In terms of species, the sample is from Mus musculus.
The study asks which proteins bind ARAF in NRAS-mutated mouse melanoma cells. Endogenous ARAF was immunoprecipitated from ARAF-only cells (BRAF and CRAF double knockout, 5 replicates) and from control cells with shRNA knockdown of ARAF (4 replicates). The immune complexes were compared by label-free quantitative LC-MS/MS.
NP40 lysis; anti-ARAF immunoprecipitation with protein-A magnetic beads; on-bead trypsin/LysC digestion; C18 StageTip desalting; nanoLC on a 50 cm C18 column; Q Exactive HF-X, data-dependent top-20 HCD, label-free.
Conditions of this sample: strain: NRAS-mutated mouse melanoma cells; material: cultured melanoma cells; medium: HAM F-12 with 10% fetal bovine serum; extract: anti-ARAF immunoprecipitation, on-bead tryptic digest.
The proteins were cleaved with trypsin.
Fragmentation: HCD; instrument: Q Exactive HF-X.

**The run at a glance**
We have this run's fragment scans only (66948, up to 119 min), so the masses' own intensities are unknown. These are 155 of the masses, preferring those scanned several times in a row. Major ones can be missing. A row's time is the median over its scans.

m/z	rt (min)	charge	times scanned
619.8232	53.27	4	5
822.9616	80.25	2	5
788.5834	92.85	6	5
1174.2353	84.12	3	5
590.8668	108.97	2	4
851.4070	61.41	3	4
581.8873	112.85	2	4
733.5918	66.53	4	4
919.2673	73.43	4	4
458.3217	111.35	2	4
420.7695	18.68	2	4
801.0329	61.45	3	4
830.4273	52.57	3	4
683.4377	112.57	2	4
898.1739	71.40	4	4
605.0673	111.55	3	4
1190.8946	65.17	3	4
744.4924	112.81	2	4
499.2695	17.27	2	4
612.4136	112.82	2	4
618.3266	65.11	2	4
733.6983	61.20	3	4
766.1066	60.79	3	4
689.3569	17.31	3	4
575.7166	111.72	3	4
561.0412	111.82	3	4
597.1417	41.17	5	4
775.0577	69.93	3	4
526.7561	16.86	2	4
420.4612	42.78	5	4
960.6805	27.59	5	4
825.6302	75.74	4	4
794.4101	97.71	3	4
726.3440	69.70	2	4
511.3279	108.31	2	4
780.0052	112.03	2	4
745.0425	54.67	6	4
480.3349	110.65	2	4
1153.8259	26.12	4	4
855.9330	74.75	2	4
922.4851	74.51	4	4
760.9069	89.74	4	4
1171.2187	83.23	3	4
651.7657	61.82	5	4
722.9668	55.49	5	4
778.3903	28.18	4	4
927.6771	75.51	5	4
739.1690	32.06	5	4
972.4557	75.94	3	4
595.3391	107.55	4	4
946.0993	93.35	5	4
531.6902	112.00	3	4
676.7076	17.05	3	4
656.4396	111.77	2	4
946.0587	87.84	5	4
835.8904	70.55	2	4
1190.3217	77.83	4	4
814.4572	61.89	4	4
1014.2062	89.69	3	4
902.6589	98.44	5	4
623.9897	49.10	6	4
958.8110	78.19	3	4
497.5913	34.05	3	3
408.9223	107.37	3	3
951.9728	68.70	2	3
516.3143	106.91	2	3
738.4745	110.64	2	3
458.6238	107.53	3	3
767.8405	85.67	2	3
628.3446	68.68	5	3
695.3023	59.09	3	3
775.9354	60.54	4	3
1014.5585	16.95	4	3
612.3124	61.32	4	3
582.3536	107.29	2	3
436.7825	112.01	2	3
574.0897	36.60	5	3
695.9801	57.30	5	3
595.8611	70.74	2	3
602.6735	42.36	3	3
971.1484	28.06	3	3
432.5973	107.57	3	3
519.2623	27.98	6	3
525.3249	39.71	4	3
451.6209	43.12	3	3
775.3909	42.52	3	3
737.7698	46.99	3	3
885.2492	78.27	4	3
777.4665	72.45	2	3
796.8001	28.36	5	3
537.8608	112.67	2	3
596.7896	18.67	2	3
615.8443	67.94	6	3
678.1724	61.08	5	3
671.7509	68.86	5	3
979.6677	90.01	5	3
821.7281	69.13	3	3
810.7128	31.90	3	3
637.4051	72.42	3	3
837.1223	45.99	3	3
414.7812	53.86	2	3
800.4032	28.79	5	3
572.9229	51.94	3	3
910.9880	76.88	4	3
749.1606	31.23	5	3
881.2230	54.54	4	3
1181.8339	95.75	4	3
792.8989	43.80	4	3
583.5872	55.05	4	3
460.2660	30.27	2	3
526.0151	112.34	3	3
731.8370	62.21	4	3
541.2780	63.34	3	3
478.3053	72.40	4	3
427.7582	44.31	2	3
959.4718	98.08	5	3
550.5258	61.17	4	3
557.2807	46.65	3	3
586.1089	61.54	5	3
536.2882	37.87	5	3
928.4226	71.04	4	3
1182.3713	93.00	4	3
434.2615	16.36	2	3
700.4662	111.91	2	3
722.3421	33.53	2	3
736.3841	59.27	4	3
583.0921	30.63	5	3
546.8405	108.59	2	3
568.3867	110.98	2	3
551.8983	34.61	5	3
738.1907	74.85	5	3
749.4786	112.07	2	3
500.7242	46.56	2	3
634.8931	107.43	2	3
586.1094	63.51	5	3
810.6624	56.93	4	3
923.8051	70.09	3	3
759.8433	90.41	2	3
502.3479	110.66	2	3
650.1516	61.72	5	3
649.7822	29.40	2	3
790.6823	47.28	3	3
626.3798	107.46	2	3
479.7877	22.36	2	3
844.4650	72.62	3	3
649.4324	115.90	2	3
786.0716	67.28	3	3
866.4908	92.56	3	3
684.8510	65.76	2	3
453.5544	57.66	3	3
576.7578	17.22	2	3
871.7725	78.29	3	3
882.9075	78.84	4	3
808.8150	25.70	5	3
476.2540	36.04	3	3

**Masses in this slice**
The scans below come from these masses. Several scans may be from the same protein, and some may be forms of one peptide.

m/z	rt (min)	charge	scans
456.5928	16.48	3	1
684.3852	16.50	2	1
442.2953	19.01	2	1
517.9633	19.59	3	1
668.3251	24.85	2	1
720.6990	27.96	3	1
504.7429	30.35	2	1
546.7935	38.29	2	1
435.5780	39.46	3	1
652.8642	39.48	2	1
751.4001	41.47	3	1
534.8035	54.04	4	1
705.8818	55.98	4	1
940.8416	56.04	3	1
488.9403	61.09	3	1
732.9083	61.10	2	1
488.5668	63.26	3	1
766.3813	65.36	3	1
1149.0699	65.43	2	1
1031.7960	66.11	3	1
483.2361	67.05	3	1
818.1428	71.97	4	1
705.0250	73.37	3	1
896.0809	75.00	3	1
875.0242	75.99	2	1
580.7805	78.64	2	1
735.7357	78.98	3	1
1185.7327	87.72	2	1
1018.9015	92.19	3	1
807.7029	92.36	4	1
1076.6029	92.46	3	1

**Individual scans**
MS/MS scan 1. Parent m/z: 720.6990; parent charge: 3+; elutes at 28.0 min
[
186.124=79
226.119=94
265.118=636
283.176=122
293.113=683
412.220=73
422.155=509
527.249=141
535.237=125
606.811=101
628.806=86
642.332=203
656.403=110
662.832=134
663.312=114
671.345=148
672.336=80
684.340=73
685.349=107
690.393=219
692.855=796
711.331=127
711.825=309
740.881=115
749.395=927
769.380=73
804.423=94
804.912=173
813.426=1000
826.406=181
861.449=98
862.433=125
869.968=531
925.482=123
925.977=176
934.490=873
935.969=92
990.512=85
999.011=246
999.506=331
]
Explained peaks: 690.393 (y6); 862.433 (y8); 606.811 (y11 2+); 642.332 (y12 2+); 692.855 (y13 2+); 749.395 (y14 2+); 813.426 (y15 2+); 869.968 (y16 2+); 934.490 (y17 2+); 999.011 (y18 2+); 293.113 (b2); 422.155 (b3); 535.237 (b4); 684.340 (y13-NH3 2+); 740.881 (y14-NH3 2+); 804.423 (y15-H2O 2+); 804.912 (y15-NH3 2+); 861.449 (y16-NH3 2+); 925.482 (y17-H2O 2+); 925.977 (y17-NH3 2+); 265.118 (a2); 999.506 (y18 2+ iso1)
Top candidate: YEELQITAGRHGDSVRNSK
Probability correct: 0.99
Source protein: Keratin, type II cytoskeletal 1 (KRT1, P04264, Homo sapiens) (or a close relative), a common contaminant

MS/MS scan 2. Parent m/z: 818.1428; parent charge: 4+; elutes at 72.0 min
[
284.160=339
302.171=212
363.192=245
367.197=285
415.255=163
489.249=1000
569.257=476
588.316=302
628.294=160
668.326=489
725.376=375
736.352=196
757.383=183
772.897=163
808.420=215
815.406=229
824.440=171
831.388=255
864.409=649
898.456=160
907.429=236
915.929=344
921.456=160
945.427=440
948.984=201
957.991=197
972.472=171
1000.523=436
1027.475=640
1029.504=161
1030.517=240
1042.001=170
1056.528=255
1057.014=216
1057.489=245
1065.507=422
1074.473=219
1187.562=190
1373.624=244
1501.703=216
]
Explained peaks: 367.197 (y3); 569.257 (y5); 668.326 (y6); 831.388 (y7); 945.427 (y8); 1074.473 (y9); 1187.562 (y10); 1373.624 (y12); 915.929 (y16 2+); 972.472 (y17 2+); 1065.507 (y19 2+); 736.352 (b6); 864.409 (b7); 1027.475 (b8); 628.294 (b10 2+); 948.984 (b16 2+); 1042.001 (b18 2+); 907.429 (y16-NH3 2+)
Top candidate: YSDKELQYIDAISNKQGELENYVSDGYK
Probability correct: 0.99
Source protein: BAR/IMD domain-containing adapter protein 2 (Baiap2, Q8BKX1)

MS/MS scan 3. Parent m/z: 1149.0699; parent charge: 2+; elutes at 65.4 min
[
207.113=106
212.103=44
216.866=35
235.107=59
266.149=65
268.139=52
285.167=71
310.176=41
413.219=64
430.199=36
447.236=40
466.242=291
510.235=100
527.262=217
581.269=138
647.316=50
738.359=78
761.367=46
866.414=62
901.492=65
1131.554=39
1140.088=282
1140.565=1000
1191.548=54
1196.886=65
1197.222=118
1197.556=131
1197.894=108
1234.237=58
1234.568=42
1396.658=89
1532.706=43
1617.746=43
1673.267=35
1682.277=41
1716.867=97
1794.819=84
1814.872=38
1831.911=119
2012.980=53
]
Explained peaks: 466.242 (y4); 581.269 (y5); 866.414 (y8); 1396.658 (y13); 2012.980 (y19); 285.167 (b2); 901.492 (b8); 1716.867 (b16); 1831.911 (b17); 268.139 (b2-NH3); 1814.872 (b17-NH3); 1140.565 (precursor-NH3 2+); 207.113 (internal FS-CO); 235.107 (internal FS)
Top candidate: QRPYSVAVPAFSQGLDDYGAR
Probability correct: 0.90
Source protein: BAR/IMD domain-containing adapter protein 2 (Baiap2, Q8BKX1)

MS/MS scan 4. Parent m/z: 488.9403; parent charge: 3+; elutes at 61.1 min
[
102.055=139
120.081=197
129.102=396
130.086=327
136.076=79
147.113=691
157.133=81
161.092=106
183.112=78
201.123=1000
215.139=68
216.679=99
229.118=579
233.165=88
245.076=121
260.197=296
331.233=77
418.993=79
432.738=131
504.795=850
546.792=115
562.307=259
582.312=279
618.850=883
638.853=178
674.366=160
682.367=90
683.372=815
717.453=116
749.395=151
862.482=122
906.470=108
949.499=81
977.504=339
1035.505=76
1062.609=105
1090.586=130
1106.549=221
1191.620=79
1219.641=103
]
Explained peaks: 147.113 (y1); 260.197 (y2); 331.233 (y3); 504.795 (y9 2+); 562.307 (y10 2+); 618.850 (y11 2+); 683.372 (y12 2+); 229.118 (b2); 129.102 (y1-H2O); 130.086 (y1-NH3); 674.366 (y12-H2O 2+); 201.123 (a2); 102.055 (E immonium); 136.076 (Y immonium)
Top candidate: VELDSRYLSAALK
Probability correct: 0.99
Source protein: BAR/IMD domain-containing adapter protein 2 (Baiap2, Q8BKX1)

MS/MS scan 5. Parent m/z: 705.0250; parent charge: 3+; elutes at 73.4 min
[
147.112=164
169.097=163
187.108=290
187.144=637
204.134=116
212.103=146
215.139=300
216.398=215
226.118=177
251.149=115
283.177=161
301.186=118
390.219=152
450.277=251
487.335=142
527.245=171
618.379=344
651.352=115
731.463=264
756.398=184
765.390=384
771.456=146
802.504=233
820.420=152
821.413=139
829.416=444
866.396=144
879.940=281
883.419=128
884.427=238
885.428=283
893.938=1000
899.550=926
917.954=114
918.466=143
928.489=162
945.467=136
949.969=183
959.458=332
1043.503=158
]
Explained peaks: 147.112 (y1); 204.134 (y2); 949.969 (y16 2+); 215.139 (b2); 187.108 (y2-NH3); 187.144 (a2)
Top candidate: TIMEQFNPSLRNFIAM[+15.9949]GK
Probability correct: 0.35
Runners-up: TIM[+15.9949]EQFNPSLRNFIAMGK (0.25); something unlisted (0.40)
Source protein: BAR/IMD domain-containing adapter protein 2 (Baiap2, Q8BKX1), if the peptide is right

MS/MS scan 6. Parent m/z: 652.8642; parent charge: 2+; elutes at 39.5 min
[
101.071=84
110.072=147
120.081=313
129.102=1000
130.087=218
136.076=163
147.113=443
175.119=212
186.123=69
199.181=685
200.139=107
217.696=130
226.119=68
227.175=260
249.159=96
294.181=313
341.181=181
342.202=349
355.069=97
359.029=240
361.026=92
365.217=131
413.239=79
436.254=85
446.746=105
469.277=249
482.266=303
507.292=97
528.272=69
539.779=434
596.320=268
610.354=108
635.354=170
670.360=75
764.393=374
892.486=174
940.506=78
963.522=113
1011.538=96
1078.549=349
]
Explained peaks: 147.113 (y1); 294.181 (y2); 365.217 (y3); 436.254 (y4); 507.292 (y5); 635.354 (y6); 764.393 (y7); 892.486 (y8); 446.746 (y8 2+); 963.522 (y9); 482.266 (y9 2+); 1078.549 (y10); 539.779 (y10 2+); 596.320 (y11 2+); 227.175 (b2); 342.202 (b3); 413.239 (b4); 940.506 (b9); 1011.538 (b10); 129.102 (y1-H2O); 130.087 (y1-NH3); 199.181 (a2); 200.139 (internal AK); 101.071 (Q immonium); 120.081 (F immonium)
Top candidate: LLDAKEQAAAFK
Probability correct: 0.99
Source protein: ATP-dependent RNA helicase DHX29 (Dhx29, Q6PGC1)

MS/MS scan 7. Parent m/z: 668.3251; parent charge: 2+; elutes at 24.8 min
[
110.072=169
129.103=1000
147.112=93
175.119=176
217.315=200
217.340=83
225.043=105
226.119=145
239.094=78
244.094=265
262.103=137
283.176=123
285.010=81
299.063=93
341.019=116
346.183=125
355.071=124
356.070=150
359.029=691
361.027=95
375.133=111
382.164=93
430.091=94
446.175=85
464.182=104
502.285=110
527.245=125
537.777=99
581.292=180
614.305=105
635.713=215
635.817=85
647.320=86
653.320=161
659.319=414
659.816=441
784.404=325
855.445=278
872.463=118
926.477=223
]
Explained peaks: 175.119 (y1); 346.183 (y3); 502.285 (y4); 872.463 (y8); 537.777 (y10 2+); 581.292 (y11 2+); 262.103 (b3); 464.182 (b5); 614.305 (y5-NH3); 784.404 (y7-NH3); 855.445 (y8-NH3); 926.477 (y9-NH3); 244.094 (b3-H2O); 375.133 (b4-H2O); 446.175 (b5-H2O); 659.319 (precursor-H2O 2+); 659.816 (precursor-NH3 2+)
Top candidate: SSSMAAGLERNGR
Probability correct: 0.99
Source protein: BAR/IMD domain-containing adapter protein 2 (Baiap2, Q8BKX1)

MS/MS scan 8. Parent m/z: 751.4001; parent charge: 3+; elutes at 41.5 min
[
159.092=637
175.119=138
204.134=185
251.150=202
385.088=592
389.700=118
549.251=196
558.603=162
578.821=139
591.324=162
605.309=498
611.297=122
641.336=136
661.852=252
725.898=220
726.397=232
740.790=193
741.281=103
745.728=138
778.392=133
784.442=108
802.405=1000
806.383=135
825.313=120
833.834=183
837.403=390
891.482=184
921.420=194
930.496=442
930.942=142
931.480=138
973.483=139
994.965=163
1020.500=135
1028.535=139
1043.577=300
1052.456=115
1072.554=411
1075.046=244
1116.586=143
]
Explained peaks: 175.119 (y1); 802.405 (y7); 930.496 (y8); 1043.577 (y9); 641.336 (b6); 973.483 (b9); 1072.554 (b10); 605.309 (b11 2+); 661.852 (b12 2+); 725.898 (b13 2+); 745.728 (precursor-NH3 3+); 726.397 (b13 2+ iso1)
Top candidate: SVSRNPFANVHLKPTVTNDR
Probability correct: 0.90
Source protein: BAR/IMD domain-containing adapter protein 2 (Baiap2, Q8BKX1)

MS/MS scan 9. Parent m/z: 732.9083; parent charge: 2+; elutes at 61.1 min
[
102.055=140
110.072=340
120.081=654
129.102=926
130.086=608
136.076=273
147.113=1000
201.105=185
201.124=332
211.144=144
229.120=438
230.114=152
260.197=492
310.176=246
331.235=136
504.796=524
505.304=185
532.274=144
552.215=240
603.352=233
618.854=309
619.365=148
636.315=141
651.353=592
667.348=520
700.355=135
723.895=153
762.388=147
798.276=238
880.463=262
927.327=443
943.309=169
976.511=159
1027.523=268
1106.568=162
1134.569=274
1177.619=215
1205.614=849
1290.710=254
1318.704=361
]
Same neutral mass as scan 4, at another charge and at about the same time. Recurring here: scan 4's b2, y1, y2, y3, y9 2+ and y11 2+.
Explained peaks: 147.113 (y1); 260.197 (y2); 331.235 (y3); 504.796 (y9 2+); 618.854 (y11 2+); 229.120 (b2); 700.355 (b6); 976.511 (b8); 532.274 (b9 2+); 1134.569 (b10); 1205.614 (b11); 1318.704 (b12); 129.102 (y1-H2O); 130.086 (y1-NH3); 201.124 (a2); 1177.619 (a11); 1290.710 (a12); 723.895 (precursor-H2O 2+); 230.114 (internal SAA); 102.055 (E immonium); 136.076 (Y immonium)
Top candidate: VELDSRYLSAALK
Probability correct: 0.99
Source protein: BAR/IMD domain-containing adapter protein 2 (Baiap2, Q8BKX1)

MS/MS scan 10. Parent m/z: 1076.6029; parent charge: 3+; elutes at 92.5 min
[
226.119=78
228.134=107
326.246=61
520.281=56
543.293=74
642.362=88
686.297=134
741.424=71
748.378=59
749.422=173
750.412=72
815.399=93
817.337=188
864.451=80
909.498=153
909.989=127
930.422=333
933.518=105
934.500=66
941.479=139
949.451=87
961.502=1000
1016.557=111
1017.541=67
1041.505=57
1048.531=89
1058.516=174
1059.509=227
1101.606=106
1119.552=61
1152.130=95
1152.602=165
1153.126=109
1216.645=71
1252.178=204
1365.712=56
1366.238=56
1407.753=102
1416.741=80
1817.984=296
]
Explained peaks: 933.518 (y8); 1048.531 (y9); 1407.753 (y12); 1817.984 (y16); 909.498 (y16 2+); 1016.557 (y18 2+); 1101.606 (y20 2+); 1152.130 (y21 2+); 1216.645 (y22 2+); 1252.178 (y23 2+); 1365.712 (y25 2+); 326.246 (b3)
Top candidate: IVLATNIAETGITIPDVVFVIDTGRTKENK
Probability correct: 0.90
Source protein: ATP-dependent RNA helicase DHX29 (Dhx29, Q6PGC1)

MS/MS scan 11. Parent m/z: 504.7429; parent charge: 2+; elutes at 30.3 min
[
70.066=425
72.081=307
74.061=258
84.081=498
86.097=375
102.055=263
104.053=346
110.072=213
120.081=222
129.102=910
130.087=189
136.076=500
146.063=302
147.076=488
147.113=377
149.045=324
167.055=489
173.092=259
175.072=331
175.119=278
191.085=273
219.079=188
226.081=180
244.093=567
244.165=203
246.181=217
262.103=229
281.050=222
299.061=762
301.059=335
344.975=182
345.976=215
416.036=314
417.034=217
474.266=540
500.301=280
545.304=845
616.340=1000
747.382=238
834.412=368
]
Compared with scan 7, this peptide measures about 327.16 Da lighter. Recurring here: that scan's b3 and y1. Moved by the same mass: that scan's y8 to 545.304 (y5 here).
Explained peaks: 175.119 (y1); 474.266 (y4); 545.304 (y5); 616.340 (y6); 747.382 (y7); 834.412 (y8); 175.072 (b2); 262.103 (b3); 244.093 (b3-H2O); 147.076 (a2); 86.097 (L/I immonium); 102.055 (E immonium); 104.053 (M immonium)
Top candidate: SSSMAAGLER
Probability correct: 0.99
Source protein: BAR/IMD domain-containing adapter protein 2 (Baiap2, Q8BKX1)

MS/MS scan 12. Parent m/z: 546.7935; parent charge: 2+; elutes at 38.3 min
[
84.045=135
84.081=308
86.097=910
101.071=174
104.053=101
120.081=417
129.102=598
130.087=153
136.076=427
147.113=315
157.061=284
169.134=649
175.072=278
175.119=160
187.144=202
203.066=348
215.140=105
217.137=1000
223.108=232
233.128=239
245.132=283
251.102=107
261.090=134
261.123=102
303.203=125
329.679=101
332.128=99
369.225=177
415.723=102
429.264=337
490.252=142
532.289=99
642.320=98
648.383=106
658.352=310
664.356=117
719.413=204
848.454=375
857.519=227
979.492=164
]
Explained peaks: 147.113 (y1); 719.413 (y6); 848.454 (y7); 979.492 (y8); 490.252 (y8 2+); 245.132 (b2); 129.102 (y1-H2O); 130.087 (y1-NH3); 415.723 (y7-H2O 2+); 217.137 (a2); 332.128 (internal MEA); 84.045 (E-H2O immonium); 84.081 (K-NH3 immonium); 86.097 (L/I immonium); 104.053 (M immonium)
Top candidate: IMEAMEKLK
Probability correct: 0.99
Source protein: Peptidyl-prolyl cis-trans isomerase NIMA-interacting 4 (Pin4, Q9CWW6)

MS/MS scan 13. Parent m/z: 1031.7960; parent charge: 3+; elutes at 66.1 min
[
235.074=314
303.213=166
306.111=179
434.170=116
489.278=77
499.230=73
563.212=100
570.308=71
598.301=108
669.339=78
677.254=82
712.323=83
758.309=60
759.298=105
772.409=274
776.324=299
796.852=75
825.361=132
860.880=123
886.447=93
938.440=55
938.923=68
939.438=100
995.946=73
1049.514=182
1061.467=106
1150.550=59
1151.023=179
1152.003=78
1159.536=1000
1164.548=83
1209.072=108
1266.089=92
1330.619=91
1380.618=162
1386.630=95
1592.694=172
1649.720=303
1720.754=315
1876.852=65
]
Explained peaks: 303.213 (y2); 489.278 (y4); 772.409 (y6); 886.447 (y7); 1049.514 (y8); 1164.548 (y9); 1380.618 (y11); 1592.694 (y13); 796.852 (y13 2+); 1649.720 (y14); 825.361 (y14 2+); 1720.754 (y15); 860.880 (y15 2+); 1876.852 (y17); 938.923 (y17 2+); 995.946 (y18 2+); 1061.467 (y19 2+); 1159.536 (y21 2+); 1209.072 (y22 2+); 1266.089 (y23 2+); 235.074 (b2); 306.111 (b3); 434.170 (b4); 563.212 (b5); 677.254 (b6); 776.324 (b7); 1151.023 (y21-NH3 2+); 712.323 (b7-CH4SO); 758.309 (b7-H2O); 759.298 (b7-NH3); 499.230 (internal PVMNG); 598.301 (internal PVMNGV)
Top candidate: M[+15.9949]SAQENVPVMNGVAGPDSEDYNPWADRK
Probability correct: 0.99
Source protein: BAR/IMD domain-containing adapter protein 2 (Baiap2, Q8BKX1)

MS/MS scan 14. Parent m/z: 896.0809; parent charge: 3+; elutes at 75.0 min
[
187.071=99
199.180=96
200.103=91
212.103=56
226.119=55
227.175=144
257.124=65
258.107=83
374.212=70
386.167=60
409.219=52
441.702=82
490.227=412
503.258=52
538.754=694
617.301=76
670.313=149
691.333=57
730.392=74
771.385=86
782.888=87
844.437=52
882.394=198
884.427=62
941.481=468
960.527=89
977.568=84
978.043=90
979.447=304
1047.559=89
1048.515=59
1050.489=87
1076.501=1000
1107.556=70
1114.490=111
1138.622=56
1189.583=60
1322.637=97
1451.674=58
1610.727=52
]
Explained peaks: 670.313 (y6); 882.394 (y8); 441.702 (y8 2+); 979.447 (y9); 490.227 (y9 2+); 1076.501 (y10); 538.754 (y10 2+); 1189.583 (y11); 1610.727 (b15); 199.180 (internal LL-CO); 227.175 (internal LL)
Top candidate: S[+79.9663]SSTGNLLDKDDLALPPPDYGTSSR
Probability correct: 0.20
Runners-up: SS[+79.9663]STGNLLDKDDLALPPPDYGTSSR (0.15); SSS[+79.9663]TGNLLDKDDLALPPPDYGTSSR (0.15); SSST[+79.9663]GNLLDKDDLALPPPDYGTSSR (0.05); something unlisted (0.45)
Source protein: BAR/IMD domain-containing adapter protein 2 (Baiap2, Q8BKX1), if the peptide is right

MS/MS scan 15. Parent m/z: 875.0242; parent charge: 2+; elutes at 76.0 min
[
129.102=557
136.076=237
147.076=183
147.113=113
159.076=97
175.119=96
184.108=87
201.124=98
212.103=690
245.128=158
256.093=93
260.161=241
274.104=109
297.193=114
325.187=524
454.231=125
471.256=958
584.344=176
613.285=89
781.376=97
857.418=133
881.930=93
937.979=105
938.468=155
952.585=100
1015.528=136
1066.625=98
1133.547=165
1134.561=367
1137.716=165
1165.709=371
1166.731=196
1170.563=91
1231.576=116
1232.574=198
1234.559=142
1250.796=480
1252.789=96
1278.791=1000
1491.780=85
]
Explained peaks: 147.076 (y1); 260.161 (y2); 471.256 (y4); 584.344 (y5); 952.585 (b9); 1066.625 (b11); 1165.709 (b12); 1278.791 (b13); 454.231 (y4-NH3); 1137.716 (a12); 1250.796 (a13); 325.187 (internal LPN)
Top candidate: LLGRVTIAQGGVLPNIQ
Probability correct: 0.90
Source protein: Histone H2A type 1-B (H2ac4, C0HKE1) (or a close relative)

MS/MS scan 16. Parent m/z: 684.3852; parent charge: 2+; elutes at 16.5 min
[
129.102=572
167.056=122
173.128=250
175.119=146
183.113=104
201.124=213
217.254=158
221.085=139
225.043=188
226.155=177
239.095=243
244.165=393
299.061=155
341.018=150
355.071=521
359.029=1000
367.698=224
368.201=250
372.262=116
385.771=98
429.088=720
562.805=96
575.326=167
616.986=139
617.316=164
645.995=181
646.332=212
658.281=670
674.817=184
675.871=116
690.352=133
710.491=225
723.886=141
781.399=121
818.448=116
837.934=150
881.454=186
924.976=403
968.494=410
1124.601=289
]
Explained peaks: 244.165 (y2); 372.262 (y3); 710.491 (y6); 658.281 (b5); 1124.601 (b9); 562.805 (b9 2+); 129.102 (y1-H2O); 226.155 (y2-H2O); 675.871 (precursor-NH3 2+)
Top candidate: RQEEDPKIKPK
Probability correct: 0.90
Source protein: ATP-dependent RNA helicase DHX29 (Dhx29, Q6PGC1)

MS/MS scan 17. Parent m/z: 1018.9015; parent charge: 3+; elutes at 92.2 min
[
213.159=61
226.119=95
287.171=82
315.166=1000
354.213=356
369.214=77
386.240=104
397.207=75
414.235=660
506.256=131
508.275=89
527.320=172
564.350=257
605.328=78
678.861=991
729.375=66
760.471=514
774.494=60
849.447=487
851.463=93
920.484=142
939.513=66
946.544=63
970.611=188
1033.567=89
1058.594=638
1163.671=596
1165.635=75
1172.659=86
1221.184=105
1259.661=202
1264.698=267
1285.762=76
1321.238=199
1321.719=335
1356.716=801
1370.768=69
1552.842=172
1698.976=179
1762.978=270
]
Explained peaks: 506.256 (y5); 605.328 (y6); 849.447 (y8); 920.484 (y9); 1033.567 (y10); 1259.661 (y12); 1356.716 (y13); 678.861 (y13 2+); 1552.842 (y15); 1762.978 (y17); 1058.594 (y21 2+); 1163.671 (y23 2+); 1221.184 (y24 2+); 1264.698 (y25 2+); 1321.238 (y26 2+); 1370.768 (y27 2+); 315.166 (b3); 414.235 (b4); 527.320 (b5); 729.375 (b7); 939.513 (b9); 1698.976 (b17); 508.275 (y10-H2O 2+); 397.207 (b4-NH3); 287.171 (a3); 386.240 (a4); 213.159 (internal LV); 226.119 (internal PGA); 354.213 (internal PGAK); 564.350 (internal PIPGAK)
Top candidate: SNLVISDPIPGAKPLPVPPELAPFVGSQSK
Probability correct: 0.99
Source protein: a variant or close relative of BAR/IMD domain-containing adapter protein 2 (Baiap2, Q8BKX1)

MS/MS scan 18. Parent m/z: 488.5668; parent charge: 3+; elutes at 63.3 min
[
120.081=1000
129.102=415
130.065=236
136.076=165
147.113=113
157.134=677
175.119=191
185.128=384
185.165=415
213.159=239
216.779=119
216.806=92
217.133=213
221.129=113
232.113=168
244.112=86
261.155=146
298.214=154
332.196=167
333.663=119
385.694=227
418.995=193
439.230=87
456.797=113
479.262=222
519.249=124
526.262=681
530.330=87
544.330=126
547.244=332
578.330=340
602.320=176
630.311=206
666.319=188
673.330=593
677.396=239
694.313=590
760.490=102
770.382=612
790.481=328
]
Explained peaks: 175.119 (y1); 439.230 (y3); 526.262 (y4); 673.330 (y5); 770.382 (y6); 385.694 (y6 2+); 547.244 (b4); 694.313 (b5); 630.311 (b5-CH4SO); 519.249 (a4); 666.319 (a5); 120.081 (F immonium); 136.076 (Y immonium)
Top candidate: M[+15.9949]RGWFPFSYTR
Probability correct: 0.99
Source protein: BAR/IMD domain-containing adapter protein 2 (Baiap2, Q8BKX1)
Looks chimeric with: AILVVFANK, 2+, precursor 487.81. Ions: 147.113 (y1); 185.128 (b2); 261.155 (y2); 298.214 (b3); 479.262 (y4); 578.330 (y5); 677.396 (y6); 790.481 (y7)

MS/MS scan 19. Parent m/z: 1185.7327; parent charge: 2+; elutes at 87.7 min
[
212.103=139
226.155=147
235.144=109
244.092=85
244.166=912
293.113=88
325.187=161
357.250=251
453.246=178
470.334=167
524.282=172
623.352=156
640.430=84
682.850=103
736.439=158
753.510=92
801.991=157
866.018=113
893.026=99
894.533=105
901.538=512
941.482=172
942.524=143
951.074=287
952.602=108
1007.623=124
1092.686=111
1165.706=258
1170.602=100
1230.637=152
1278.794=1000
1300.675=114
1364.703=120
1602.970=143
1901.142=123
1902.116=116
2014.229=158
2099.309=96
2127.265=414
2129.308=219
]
Compared with scan 15, this peptide measures about 621.42 Da heavier. Recurring here: that scan's b9, b12 and b13. Shifted by that mass: that scan's y4 to 1092.686 (y10 here).
Explained peaks: 244.166 (y2); 357.250 (y3); 470.334 (y4); 1092.686 (y10); 753.510 (b7); 952.602 (b9); 1165.706 (b12); 1278.794 (b13); 1602.970 (b16); 801.991 (b16 2+); 866.018 (b17 2+); 901.538 (b18 2+); 1901.142 (b19); 951.074 (b19 2+); 2014.229 (b20); 1007.623 (b20 2+); 226.155 (y2-H2O); 736.439 (b15-H2O 2+); 893.026 (b18-NH3 2+); 212.103 (internal PN); 325.187 (internal LPN); 453.246 (internal PNIQ); 524.282 (internal PNIQA); 623.352 (internal PNIQAV)
Top candidate: LLGRVTIAQGGVLPNIQAVLLPK
Probability correct: 0.90
Source protein: Histone H2A type 1-B (H2ac4, C0HKE1) (or a close relative)

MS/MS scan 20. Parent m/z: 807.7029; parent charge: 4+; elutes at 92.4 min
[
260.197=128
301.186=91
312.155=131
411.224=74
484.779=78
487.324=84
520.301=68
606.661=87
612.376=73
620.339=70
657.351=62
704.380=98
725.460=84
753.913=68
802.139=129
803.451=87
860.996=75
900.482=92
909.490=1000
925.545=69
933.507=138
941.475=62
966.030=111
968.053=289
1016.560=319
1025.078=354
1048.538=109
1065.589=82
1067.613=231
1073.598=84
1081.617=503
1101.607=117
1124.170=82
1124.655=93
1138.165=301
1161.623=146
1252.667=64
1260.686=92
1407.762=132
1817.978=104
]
The same neutral mass as scan 10, at another charge and at about the same time. Shared peaks include scan 10's y8, y9, y12, y16, y16 2+, y18 2+ and y20 2+.
Explained peaks: 933.507 (y8); 1048.538 (y9); 1161.623 (y10); 1260.686 (y11); 1407.762 (y12); 704.380 (y12 2+); 753.913 (y13 2+); 803.451 (y14 2+); 1817.978 (y16); 909.490 (y16 2+); 606.661 (y16 3+); 966.030 (y17 2+); 1016.560 (y18 2+); 1101.607 (y20 2+); 612.376 (b6); 725.460 (b7); 925.545 (b9); 900.482 (y16-H2O 2+); 1065.589 (b11-H2O); 312.155 (internal PDV); 411.224 (internal PDVV)
Top candidate: IVLATNIAETGITIPDVVFVIDTGRTKENK
Probability correct: 0.90
Source protein: ATP-dependent RNA helicase DHX29 (Dhx29, Q6PGC1)

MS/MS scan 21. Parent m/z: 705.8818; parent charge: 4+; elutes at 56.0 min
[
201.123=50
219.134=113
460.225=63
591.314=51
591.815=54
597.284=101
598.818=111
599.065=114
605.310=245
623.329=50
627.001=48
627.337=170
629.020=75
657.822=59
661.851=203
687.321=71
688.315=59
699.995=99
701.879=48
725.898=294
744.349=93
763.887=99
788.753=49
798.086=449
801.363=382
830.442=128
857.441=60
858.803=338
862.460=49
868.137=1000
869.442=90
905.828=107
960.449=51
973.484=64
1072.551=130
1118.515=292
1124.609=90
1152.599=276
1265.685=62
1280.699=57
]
Compared with scan 8, the neutral mass is about 568.32 Da heavier. Recurring here: that scan's b9, b10, b11 2+, b12 2+ and b13 2+.
Explained peaks: 219.134 (y2); 973.484 (b9); 1072.551 (b10); 605.310 (b11 2+); 661.851 (b12 2+); 725.898 (b13 2+); 798.086 (b22 3+); 830.442 (b23 3+); 868.137 (b24 3+); 905.828 (b25 3+); 201.123 (y2-H2O); 1265.685 (y23-NH3 2+); 623.329 (b6-H2O); 1152.599 (b21-NH3 2+)
Top candidate: SVSRNPFANVHLKPTVTNDRSAPLLS
Probability correct: 0.90
Source protein: BAR/IMD domain-containing adapter protein 2 (Baiap2, Q8BKX1)

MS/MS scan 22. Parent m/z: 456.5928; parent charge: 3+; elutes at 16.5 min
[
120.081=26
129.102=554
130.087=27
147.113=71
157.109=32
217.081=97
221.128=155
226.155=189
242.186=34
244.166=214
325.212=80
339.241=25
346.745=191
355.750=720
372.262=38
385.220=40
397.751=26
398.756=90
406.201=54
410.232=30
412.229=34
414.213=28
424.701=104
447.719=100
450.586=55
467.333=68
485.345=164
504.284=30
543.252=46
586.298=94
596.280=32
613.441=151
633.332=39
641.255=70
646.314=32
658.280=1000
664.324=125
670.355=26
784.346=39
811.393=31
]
Same neutral mass as scan 16, in a different charge state and at about the same time. Shared peaks include scan 16's b5, y2 and y3.
Explained peaks: 147.113 (y1); 244.166 (y2); 372.262 (y3); 485.345 (y4); 613.441 (y5); 355.750 (y6 2+); 414.213 (b3); 543.252 (b4); 658.280 (b5); 129.102 (y1-H2O); 130.087 (y1-NH3); 226.155 (y2-H2O); 467.333 (y4-H2O); 641.255 (b5-NH3); 450.586 (precursor-H2O 3+); 242.186 (internal KI); 339.241 (internal PKI)
Top candidate: RQEEDPKIKPK
Probability correct: 0.99
Source protein: ATP-dependent RNA helicase DHX29 (Dhx29, Q6PGC1)

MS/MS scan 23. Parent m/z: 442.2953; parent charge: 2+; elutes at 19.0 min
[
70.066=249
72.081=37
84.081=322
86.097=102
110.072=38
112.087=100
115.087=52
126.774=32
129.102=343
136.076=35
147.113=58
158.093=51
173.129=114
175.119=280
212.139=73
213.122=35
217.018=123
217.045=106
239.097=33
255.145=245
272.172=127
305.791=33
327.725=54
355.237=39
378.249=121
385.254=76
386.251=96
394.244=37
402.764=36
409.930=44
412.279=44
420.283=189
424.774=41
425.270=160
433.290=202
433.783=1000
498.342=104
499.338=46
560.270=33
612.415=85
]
Explained peaks: 175.119 (y1); 272.172 (y2); 385.254 (y3); 498.342 (y4); 327.725 (y5 2+); 378.249 (y6 2+); 386.251 (b3); 499.338 (b4); 612.415 (b5); 355.237 (b6 2+); 158.093 (y1-NH3); 255.145 (y2-NH3); 212.139 (b2-H2O); 213.122 (b2-NH3); 433.290 (precursor-H2O 2+); 433.783 (precursor-NH3 2+); 70.066 (P immonium); 84.081 (K-NH3 immonium); 86.097 (L/I immonium); 112.087 (R-NH3 immonium)
Top candidate: KTRIIPR
Probability correct: 0.99
Source protein: Histone H2A type 1-B (H2ac4, C0HKE1) (or a close relative)

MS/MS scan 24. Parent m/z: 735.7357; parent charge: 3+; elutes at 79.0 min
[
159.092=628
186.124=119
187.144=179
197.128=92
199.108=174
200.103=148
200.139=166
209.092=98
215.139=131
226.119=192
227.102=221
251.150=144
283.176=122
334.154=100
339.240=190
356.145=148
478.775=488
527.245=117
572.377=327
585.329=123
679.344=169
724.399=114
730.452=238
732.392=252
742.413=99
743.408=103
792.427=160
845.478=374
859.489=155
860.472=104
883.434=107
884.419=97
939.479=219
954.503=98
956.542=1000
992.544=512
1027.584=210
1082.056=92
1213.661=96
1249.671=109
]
Explained peaks: 572.377 (y5); 730.452 (y7); 859.489 (y8); 956.542 (y9); 478.775 (y9 2+); 1027.584 (y10); 1213.661 (y11); 860.472 (y15 2+); 585.329 (b5); 732.392 (b6); 845.478 (b7); 992.544 (b8); 1249.671 (b10); 356.145 (b3-NH3); 199.108 (internal PE-CO); 209.092 (internal PE-H2O); 227.102 (internal PE); 334.154 (internal FW); 339.240 (internal PLK); 159.092 (W immonium)
Top candidate: KEDLVFIFWAPESAPLKSK
Probability correct: 0.99
Source protein: Cofilin-2 (Cfl2, P45591)

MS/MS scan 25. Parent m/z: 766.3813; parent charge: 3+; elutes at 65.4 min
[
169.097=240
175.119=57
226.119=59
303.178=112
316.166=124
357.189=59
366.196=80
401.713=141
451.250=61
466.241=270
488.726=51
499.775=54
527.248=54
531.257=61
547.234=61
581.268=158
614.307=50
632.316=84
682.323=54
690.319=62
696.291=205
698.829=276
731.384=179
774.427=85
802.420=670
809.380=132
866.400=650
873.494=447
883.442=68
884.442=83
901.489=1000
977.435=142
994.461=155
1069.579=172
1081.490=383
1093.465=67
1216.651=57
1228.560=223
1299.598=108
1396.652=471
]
Same neutral mass as scan 3, in a different charge state and at about the same time. The peaks in common include that scan's b8, y4, y5, y8 and y13.
Explained peaks: 175.119 (y1); 303.178 (y3); 466.241 (y4); 581.268 (y5); 696.291 (y6); 809.380 (y7); 866.400 (y8); 994.461 (y9); 1081.490 (y10); 1228.560 (y11); 1299.598 (y12); 1396.652 (y13); 698.829 (y13 2+); 632.316 (b5); 731.384 (b6); 366.196 (b6 2+); 802.420 (b7); 401.713 (b7 2+); 901.489 (b8); 451.250 (b8 2+); 499.775 (b9 2+); 1069.579 (b10); 1216.651 (b11); 977.435 (y9-NH3); 488.726 (y9-H2O 2+); 690.319 (y13-NH3 2+); 614.307 (b5-H2O); 357.189 (b6-H2O 2+); 774.427 (a7); 873.494 (a8); 169.097 (internal PA); 316.166 (internal PAF); 531.257 (internal PAFSQ)
Top candidate: QRPYSVAVPAFSQGLDDYGAR
Probability correct: 0.98
Source protein: BAR/IMD domain-containing adapter protein 2 (Baiap2, Q8BKX1)

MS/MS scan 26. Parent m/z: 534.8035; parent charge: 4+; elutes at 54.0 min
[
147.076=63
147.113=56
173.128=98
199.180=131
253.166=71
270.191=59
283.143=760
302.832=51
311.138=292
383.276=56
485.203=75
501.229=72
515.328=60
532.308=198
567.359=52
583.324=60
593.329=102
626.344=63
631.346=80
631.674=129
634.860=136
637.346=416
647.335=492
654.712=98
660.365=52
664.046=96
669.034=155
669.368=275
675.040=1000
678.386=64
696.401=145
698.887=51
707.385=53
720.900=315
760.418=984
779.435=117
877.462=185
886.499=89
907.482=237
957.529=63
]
Explained peaks: 147.076 (y1); 515.328 (y4); 678.386 (y5); 779.435 (y6); 634.860 (y10 2+); 720.900 (y12 2+); 877.462 (y15 2+); 637.346 (y16 3+); 675.040 (y17 3+); 383.276 (b3); 567.359 (b5); 696.401 (b6); 593.329 (b15 3+); 664.046 (b17 3+); 626.344 (y10-NH3 2+); 532.308 (b10-H2O 2+); 199.180 (a2); 270.191 (internal IR)
Top candidate: IIRPSETAGRYITYRLVQ
Probability correct: 0.99
Source protein: DNA-directed RNA polymerases I, II, and III subunit RPABC1 (Polr2e, Q80UW8)

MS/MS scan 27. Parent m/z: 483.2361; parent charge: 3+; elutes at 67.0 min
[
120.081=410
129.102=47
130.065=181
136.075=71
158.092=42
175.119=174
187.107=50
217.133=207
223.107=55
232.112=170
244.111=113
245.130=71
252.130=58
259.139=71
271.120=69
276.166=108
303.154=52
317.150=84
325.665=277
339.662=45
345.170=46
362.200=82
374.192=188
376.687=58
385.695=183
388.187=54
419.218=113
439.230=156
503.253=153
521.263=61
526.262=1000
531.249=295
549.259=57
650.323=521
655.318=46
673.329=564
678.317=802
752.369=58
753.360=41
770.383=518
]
Against scan 18, this peptide measures about 15.99 Da lighter. The peaks in common include that scan's y1, y3, y4, y5, y6 and y6 2+. Shifted by that mass: that scan's b4 to 531.249, b5 to 678.317.
Explained peaks: 175.119 (y1); 276.166 (y2); 439.230 (y3); 526.262 (y4); 673.329 (y5); 770.383 (y6); 385.695 (y6 2+); 345.170 (b3); 531.249 (b4); 678.317 (b5); 339.662 (b5 2+); 388.187 (b6 2+); 158.092 (y1-NH3); 259.139 (y2-NH3); 655.318 (y5-H2O); 752.369 (y6-H2O); 753.360 (y6-NH3); 376.687 (y6-H2O 2+); 271.120 (b2-NH3); 503.253 (a4); 650.323 (a5); 217.133 (internal FP-CO); 245.130 (internal FP); 120.081 (F immonium); 136.075 (Y immonium)
Top candidate: MRGWFPFSYTR
Probability correct: 0.99
Source protein: BAR/IMD domain-containing adapter protein 2 (Baiap2, Q8BKX1)

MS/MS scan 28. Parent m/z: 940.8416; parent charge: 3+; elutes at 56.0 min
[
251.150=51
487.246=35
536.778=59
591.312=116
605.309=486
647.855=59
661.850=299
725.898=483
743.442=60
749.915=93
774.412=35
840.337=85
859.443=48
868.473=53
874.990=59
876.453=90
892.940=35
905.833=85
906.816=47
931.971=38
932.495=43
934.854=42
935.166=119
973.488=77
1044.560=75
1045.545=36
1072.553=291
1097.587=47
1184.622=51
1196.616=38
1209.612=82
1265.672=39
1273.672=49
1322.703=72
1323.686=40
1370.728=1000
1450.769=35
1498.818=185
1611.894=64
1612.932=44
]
Same neutral mass as scan 21, in a different charge state and at about the same time. The peaks in common include that scan's b9, b10, b11 2+, b12 2+ and b13 2+.
Explained peaks: 743.442 (y7); 1273.672 (y12); 1370.728 (y13); 1498.818 (y14); 749.915 (y14 2+); 1611.894 (y15); 874.990 (y16 2+); 859.443 (b8); 973.488 (b9); 487.246 (b9 2+); 1072.553 (b10); 536.778 (b10 2+); 1209.612 (b11); 605.309 (b11 2+); 1322.703 (b12); 661.850 (b12 2+); 725.898 (b13 2+); 1196.616 (b22 2+); 1265.672 (y23-NH3 2+); 1044.560 (a10); 935.166 (precursor-NH3 3+); 251.150 (internal HL)
Top candidate: SVSRNPFANVHLKPTVTNDRSAPLLS
Probability correct: 0.90
Source protein: BAR/IMD domain-containing adapter protein 2 (Baiap2, Q8BKX1)

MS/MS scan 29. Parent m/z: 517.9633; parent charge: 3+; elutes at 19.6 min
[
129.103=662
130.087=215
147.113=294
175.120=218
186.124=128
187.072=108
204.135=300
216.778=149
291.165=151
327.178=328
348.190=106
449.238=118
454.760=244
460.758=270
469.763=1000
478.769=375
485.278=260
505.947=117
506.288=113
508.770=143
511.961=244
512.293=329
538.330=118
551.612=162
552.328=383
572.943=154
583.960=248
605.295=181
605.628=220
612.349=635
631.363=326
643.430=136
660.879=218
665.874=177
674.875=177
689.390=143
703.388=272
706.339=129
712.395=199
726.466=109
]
Explained peaks: 147.113 (y1); 204.135 (y2); 291.165 (y3); 348.190 (y4); 449.238 (y5); 706.339 (y8); 552.328 (b10 2+); 631.363 (b12 2+); 674.875 (b13 2+); 703.388 (b14 2+); 129.103 (y1-H2O); 130.087 (y1-NH3); 186.124 (y2-H2O); 689.390 (y14-H2O 2+); 665.874 (b13-H2O 2+); 511.961 (precursor-H2O 3+); 512.293 (precursor-NH3 3+)
Top candidate: RHRVVVVAGETGSGK
Probability correct: 0.90
Source protein: ATP-dependent RNA helicase DHX29 (Dhx29, Q6PGC1)

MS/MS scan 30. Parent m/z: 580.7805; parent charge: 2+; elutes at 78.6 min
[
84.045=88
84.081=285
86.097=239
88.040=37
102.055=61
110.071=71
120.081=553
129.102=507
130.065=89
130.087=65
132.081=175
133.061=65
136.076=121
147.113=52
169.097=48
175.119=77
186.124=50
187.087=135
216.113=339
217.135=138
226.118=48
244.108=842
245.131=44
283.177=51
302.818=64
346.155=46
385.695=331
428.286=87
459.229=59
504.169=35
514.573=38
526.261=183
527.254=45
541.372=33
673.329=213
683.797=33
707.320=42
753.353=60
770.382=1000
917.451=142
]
Against scan 27, this peptide measures about 287.14 Da lighter. Shared peaks include that scan's y1, y4, y5, y6 and y6 2+. Shifted by that mass: that scan's b4 to 244.108 (b2 here).
Explained peaks: 175.119 (y1); 526.261 (y4); 673.329 (y5); 770.382 (y6); 385.695 (y6 2+); 917.451 (y7); 459.229 (y7 2+); 244.108 (b2); 753.353 (y6-NH3); 216.113 (a2); 120.081 (F immonium); 136.076 (Y immonium)
Top candidate: GWFPFSYTR
Probability correct: 0.99
Source protein: BAR/IMD domain-containing adapter protein 2 (Baiap2, Q8BKX1)

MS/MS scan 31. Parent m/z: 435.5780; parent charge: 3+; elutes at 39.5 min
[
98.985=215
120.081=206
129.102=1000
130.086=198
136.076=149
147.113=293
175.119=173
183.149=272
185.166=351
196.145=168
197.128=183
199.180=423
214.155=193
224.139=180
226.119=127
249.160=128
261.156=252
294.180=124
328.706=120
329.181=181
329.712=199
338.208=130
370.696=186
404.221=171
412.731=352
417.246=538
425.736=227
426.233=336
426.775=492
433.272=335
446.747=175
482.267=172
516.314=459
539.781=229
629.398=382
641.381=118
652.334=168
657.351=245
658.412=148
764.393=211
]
The same neutral mass as scan 6, in a different charge state and at about the same time. Shared peaks include that scan's y1, y2, y7, y8 2+, y9 2+ and y10 2+.
Explained peaks: 147.113 (y1); 294.180 (y2); 764.393 (y7); 446.747 (y8 2+); 482.267 (y9 2+); 539.781 (y10 2+); 129.102 (y1-H2O); 130.086 (y1-NH3); 426.233 (b8-H2O 2+); 199.180 (a2); 329.181 (internal AKE); 120.081 (F immonium)
Top candidate: LLDAKEQAAAFK
Probability correct: 0.99
Source protein: ATP-dependent RNA helicase DHX29 (Dhx29, Q6PGC1)

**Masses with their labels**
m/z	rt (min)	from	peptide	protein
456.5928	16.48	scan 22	RQEEDPKIKPK	Dhx29
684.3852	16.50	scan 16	RQEEDPKIKPK	Dhx29
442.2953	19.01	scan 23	KTRIIPR	H2ac4 (or a close relative)
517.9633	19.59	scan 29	RHRVVVVAGETGSGK	Dhx29
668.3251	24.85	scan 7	SSSMAAGLERNGR	Baiap2
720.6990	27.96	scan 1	YEELQITAGRHGDSVRNSK	KRT1 of Homo sapiens (or a close relative), a contaminant
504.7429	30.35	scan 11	SSSMAAGLER	Baiap2
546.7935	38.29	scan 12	IMEAMEKLK	Pin4
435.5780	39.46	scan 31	LLDAKEQAAAFK	Dhx29
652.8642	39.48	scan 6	LLDAKEQAAAFK	Dhx29
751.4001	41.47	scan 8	SVSRNPFANVHLKPTVTNDR	Baiap2
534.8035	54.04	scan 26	IIRPSETAGRYITYRLVQ	Polr2e
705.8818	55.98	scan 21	SVSRNPFANVHLKPTVTNDRSAPLLS	Baiap2
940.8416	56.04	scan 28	SVSRNPFANVHLKPTVTNDRSAPLLS	Baiap2
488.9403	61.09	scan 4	VELDSRYLSAALK	Baiap2
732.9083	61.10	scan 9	VELDSRYLSAALK	Baiap2
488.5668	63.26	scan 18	M[+15.9949]RGWFPFSYTR	Baiap2
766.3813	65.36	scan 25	QRPYSVAVPAFSQGLDDYGAR	Baiap2
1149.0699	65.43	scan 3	QRPYSVAVPAFSQGLDDYGAR	Baiap2
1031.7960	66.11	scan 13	M[+15.9949]SAQENVPVMNGVAGPDSEDYNPWADRK	Baiap2
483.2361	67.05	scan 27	MRGWFPFSYTR	Baiap2
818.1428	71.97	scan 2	YSDKELQYIDAISNKQGELENYVSDGYK	Baiap2
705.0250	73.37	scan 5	TIMEQFNPSLRNFIAM[+15.9949]GK (only a guess)	Baiap2, if the peptide is right
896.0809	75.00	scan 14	S[+79.9663]SSTGNLLDKDDLALPPPDYGTSSR (only a guess)	Baiap2, if the peptide is right
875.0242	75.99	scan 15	LLGRVTIAQGGVLPNIQ	H2ac4 (or a close relative)
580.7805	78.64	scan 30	GWFPFSYTR	Baiap2
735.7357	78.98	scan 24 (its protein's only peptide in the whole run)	KEDLVFIFWAPESAPLKSK	Cfl2 (rests on one peptide)
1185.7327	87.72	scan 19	LLGRVTIAQGGVLPNIQAVLLPK	H2ac4 (or a close relative)
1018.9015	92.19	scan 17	SNLVISDPIPGAKPLPVPPELAPFVGSQSK	a variant or close relative of Baiap2
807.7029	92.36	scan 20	IVLATNIAETGITIPDVVFVIDTGRTKENK	Dhx29
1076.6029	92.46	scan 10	IVLATNIAETGITIPDVVFVIDTGRTKENK	Dhx29

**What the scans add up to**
- Scans 2, 3, 4, 7, 8, 9, 11, 13, 17, 18, 21, 25, 27, 28 and 30: 11 peptides of BAR/IMD domain-containing adapter protein 2 (Baiap2, Q8BKX1) or of its close relatives. Scans 5 and 14 may belong here too.
- Scans 6, 10, 16, 20, 22, 29 and 31: 4 peptides of ATP-dependent RNA helicase DHX29 (Dhx29, Q6PGC1). These scans cover residues 207-217, 269-280, 586-600 and 925-954 of its 1365 residues.
- Scans 15, 19 and 23: 3 peptides of Histone H2A type 1-B (H2ac4, C0HKE1). These scans cover residues 76-82 and 97-119 of its 130 residues. Each could also come from a close relative.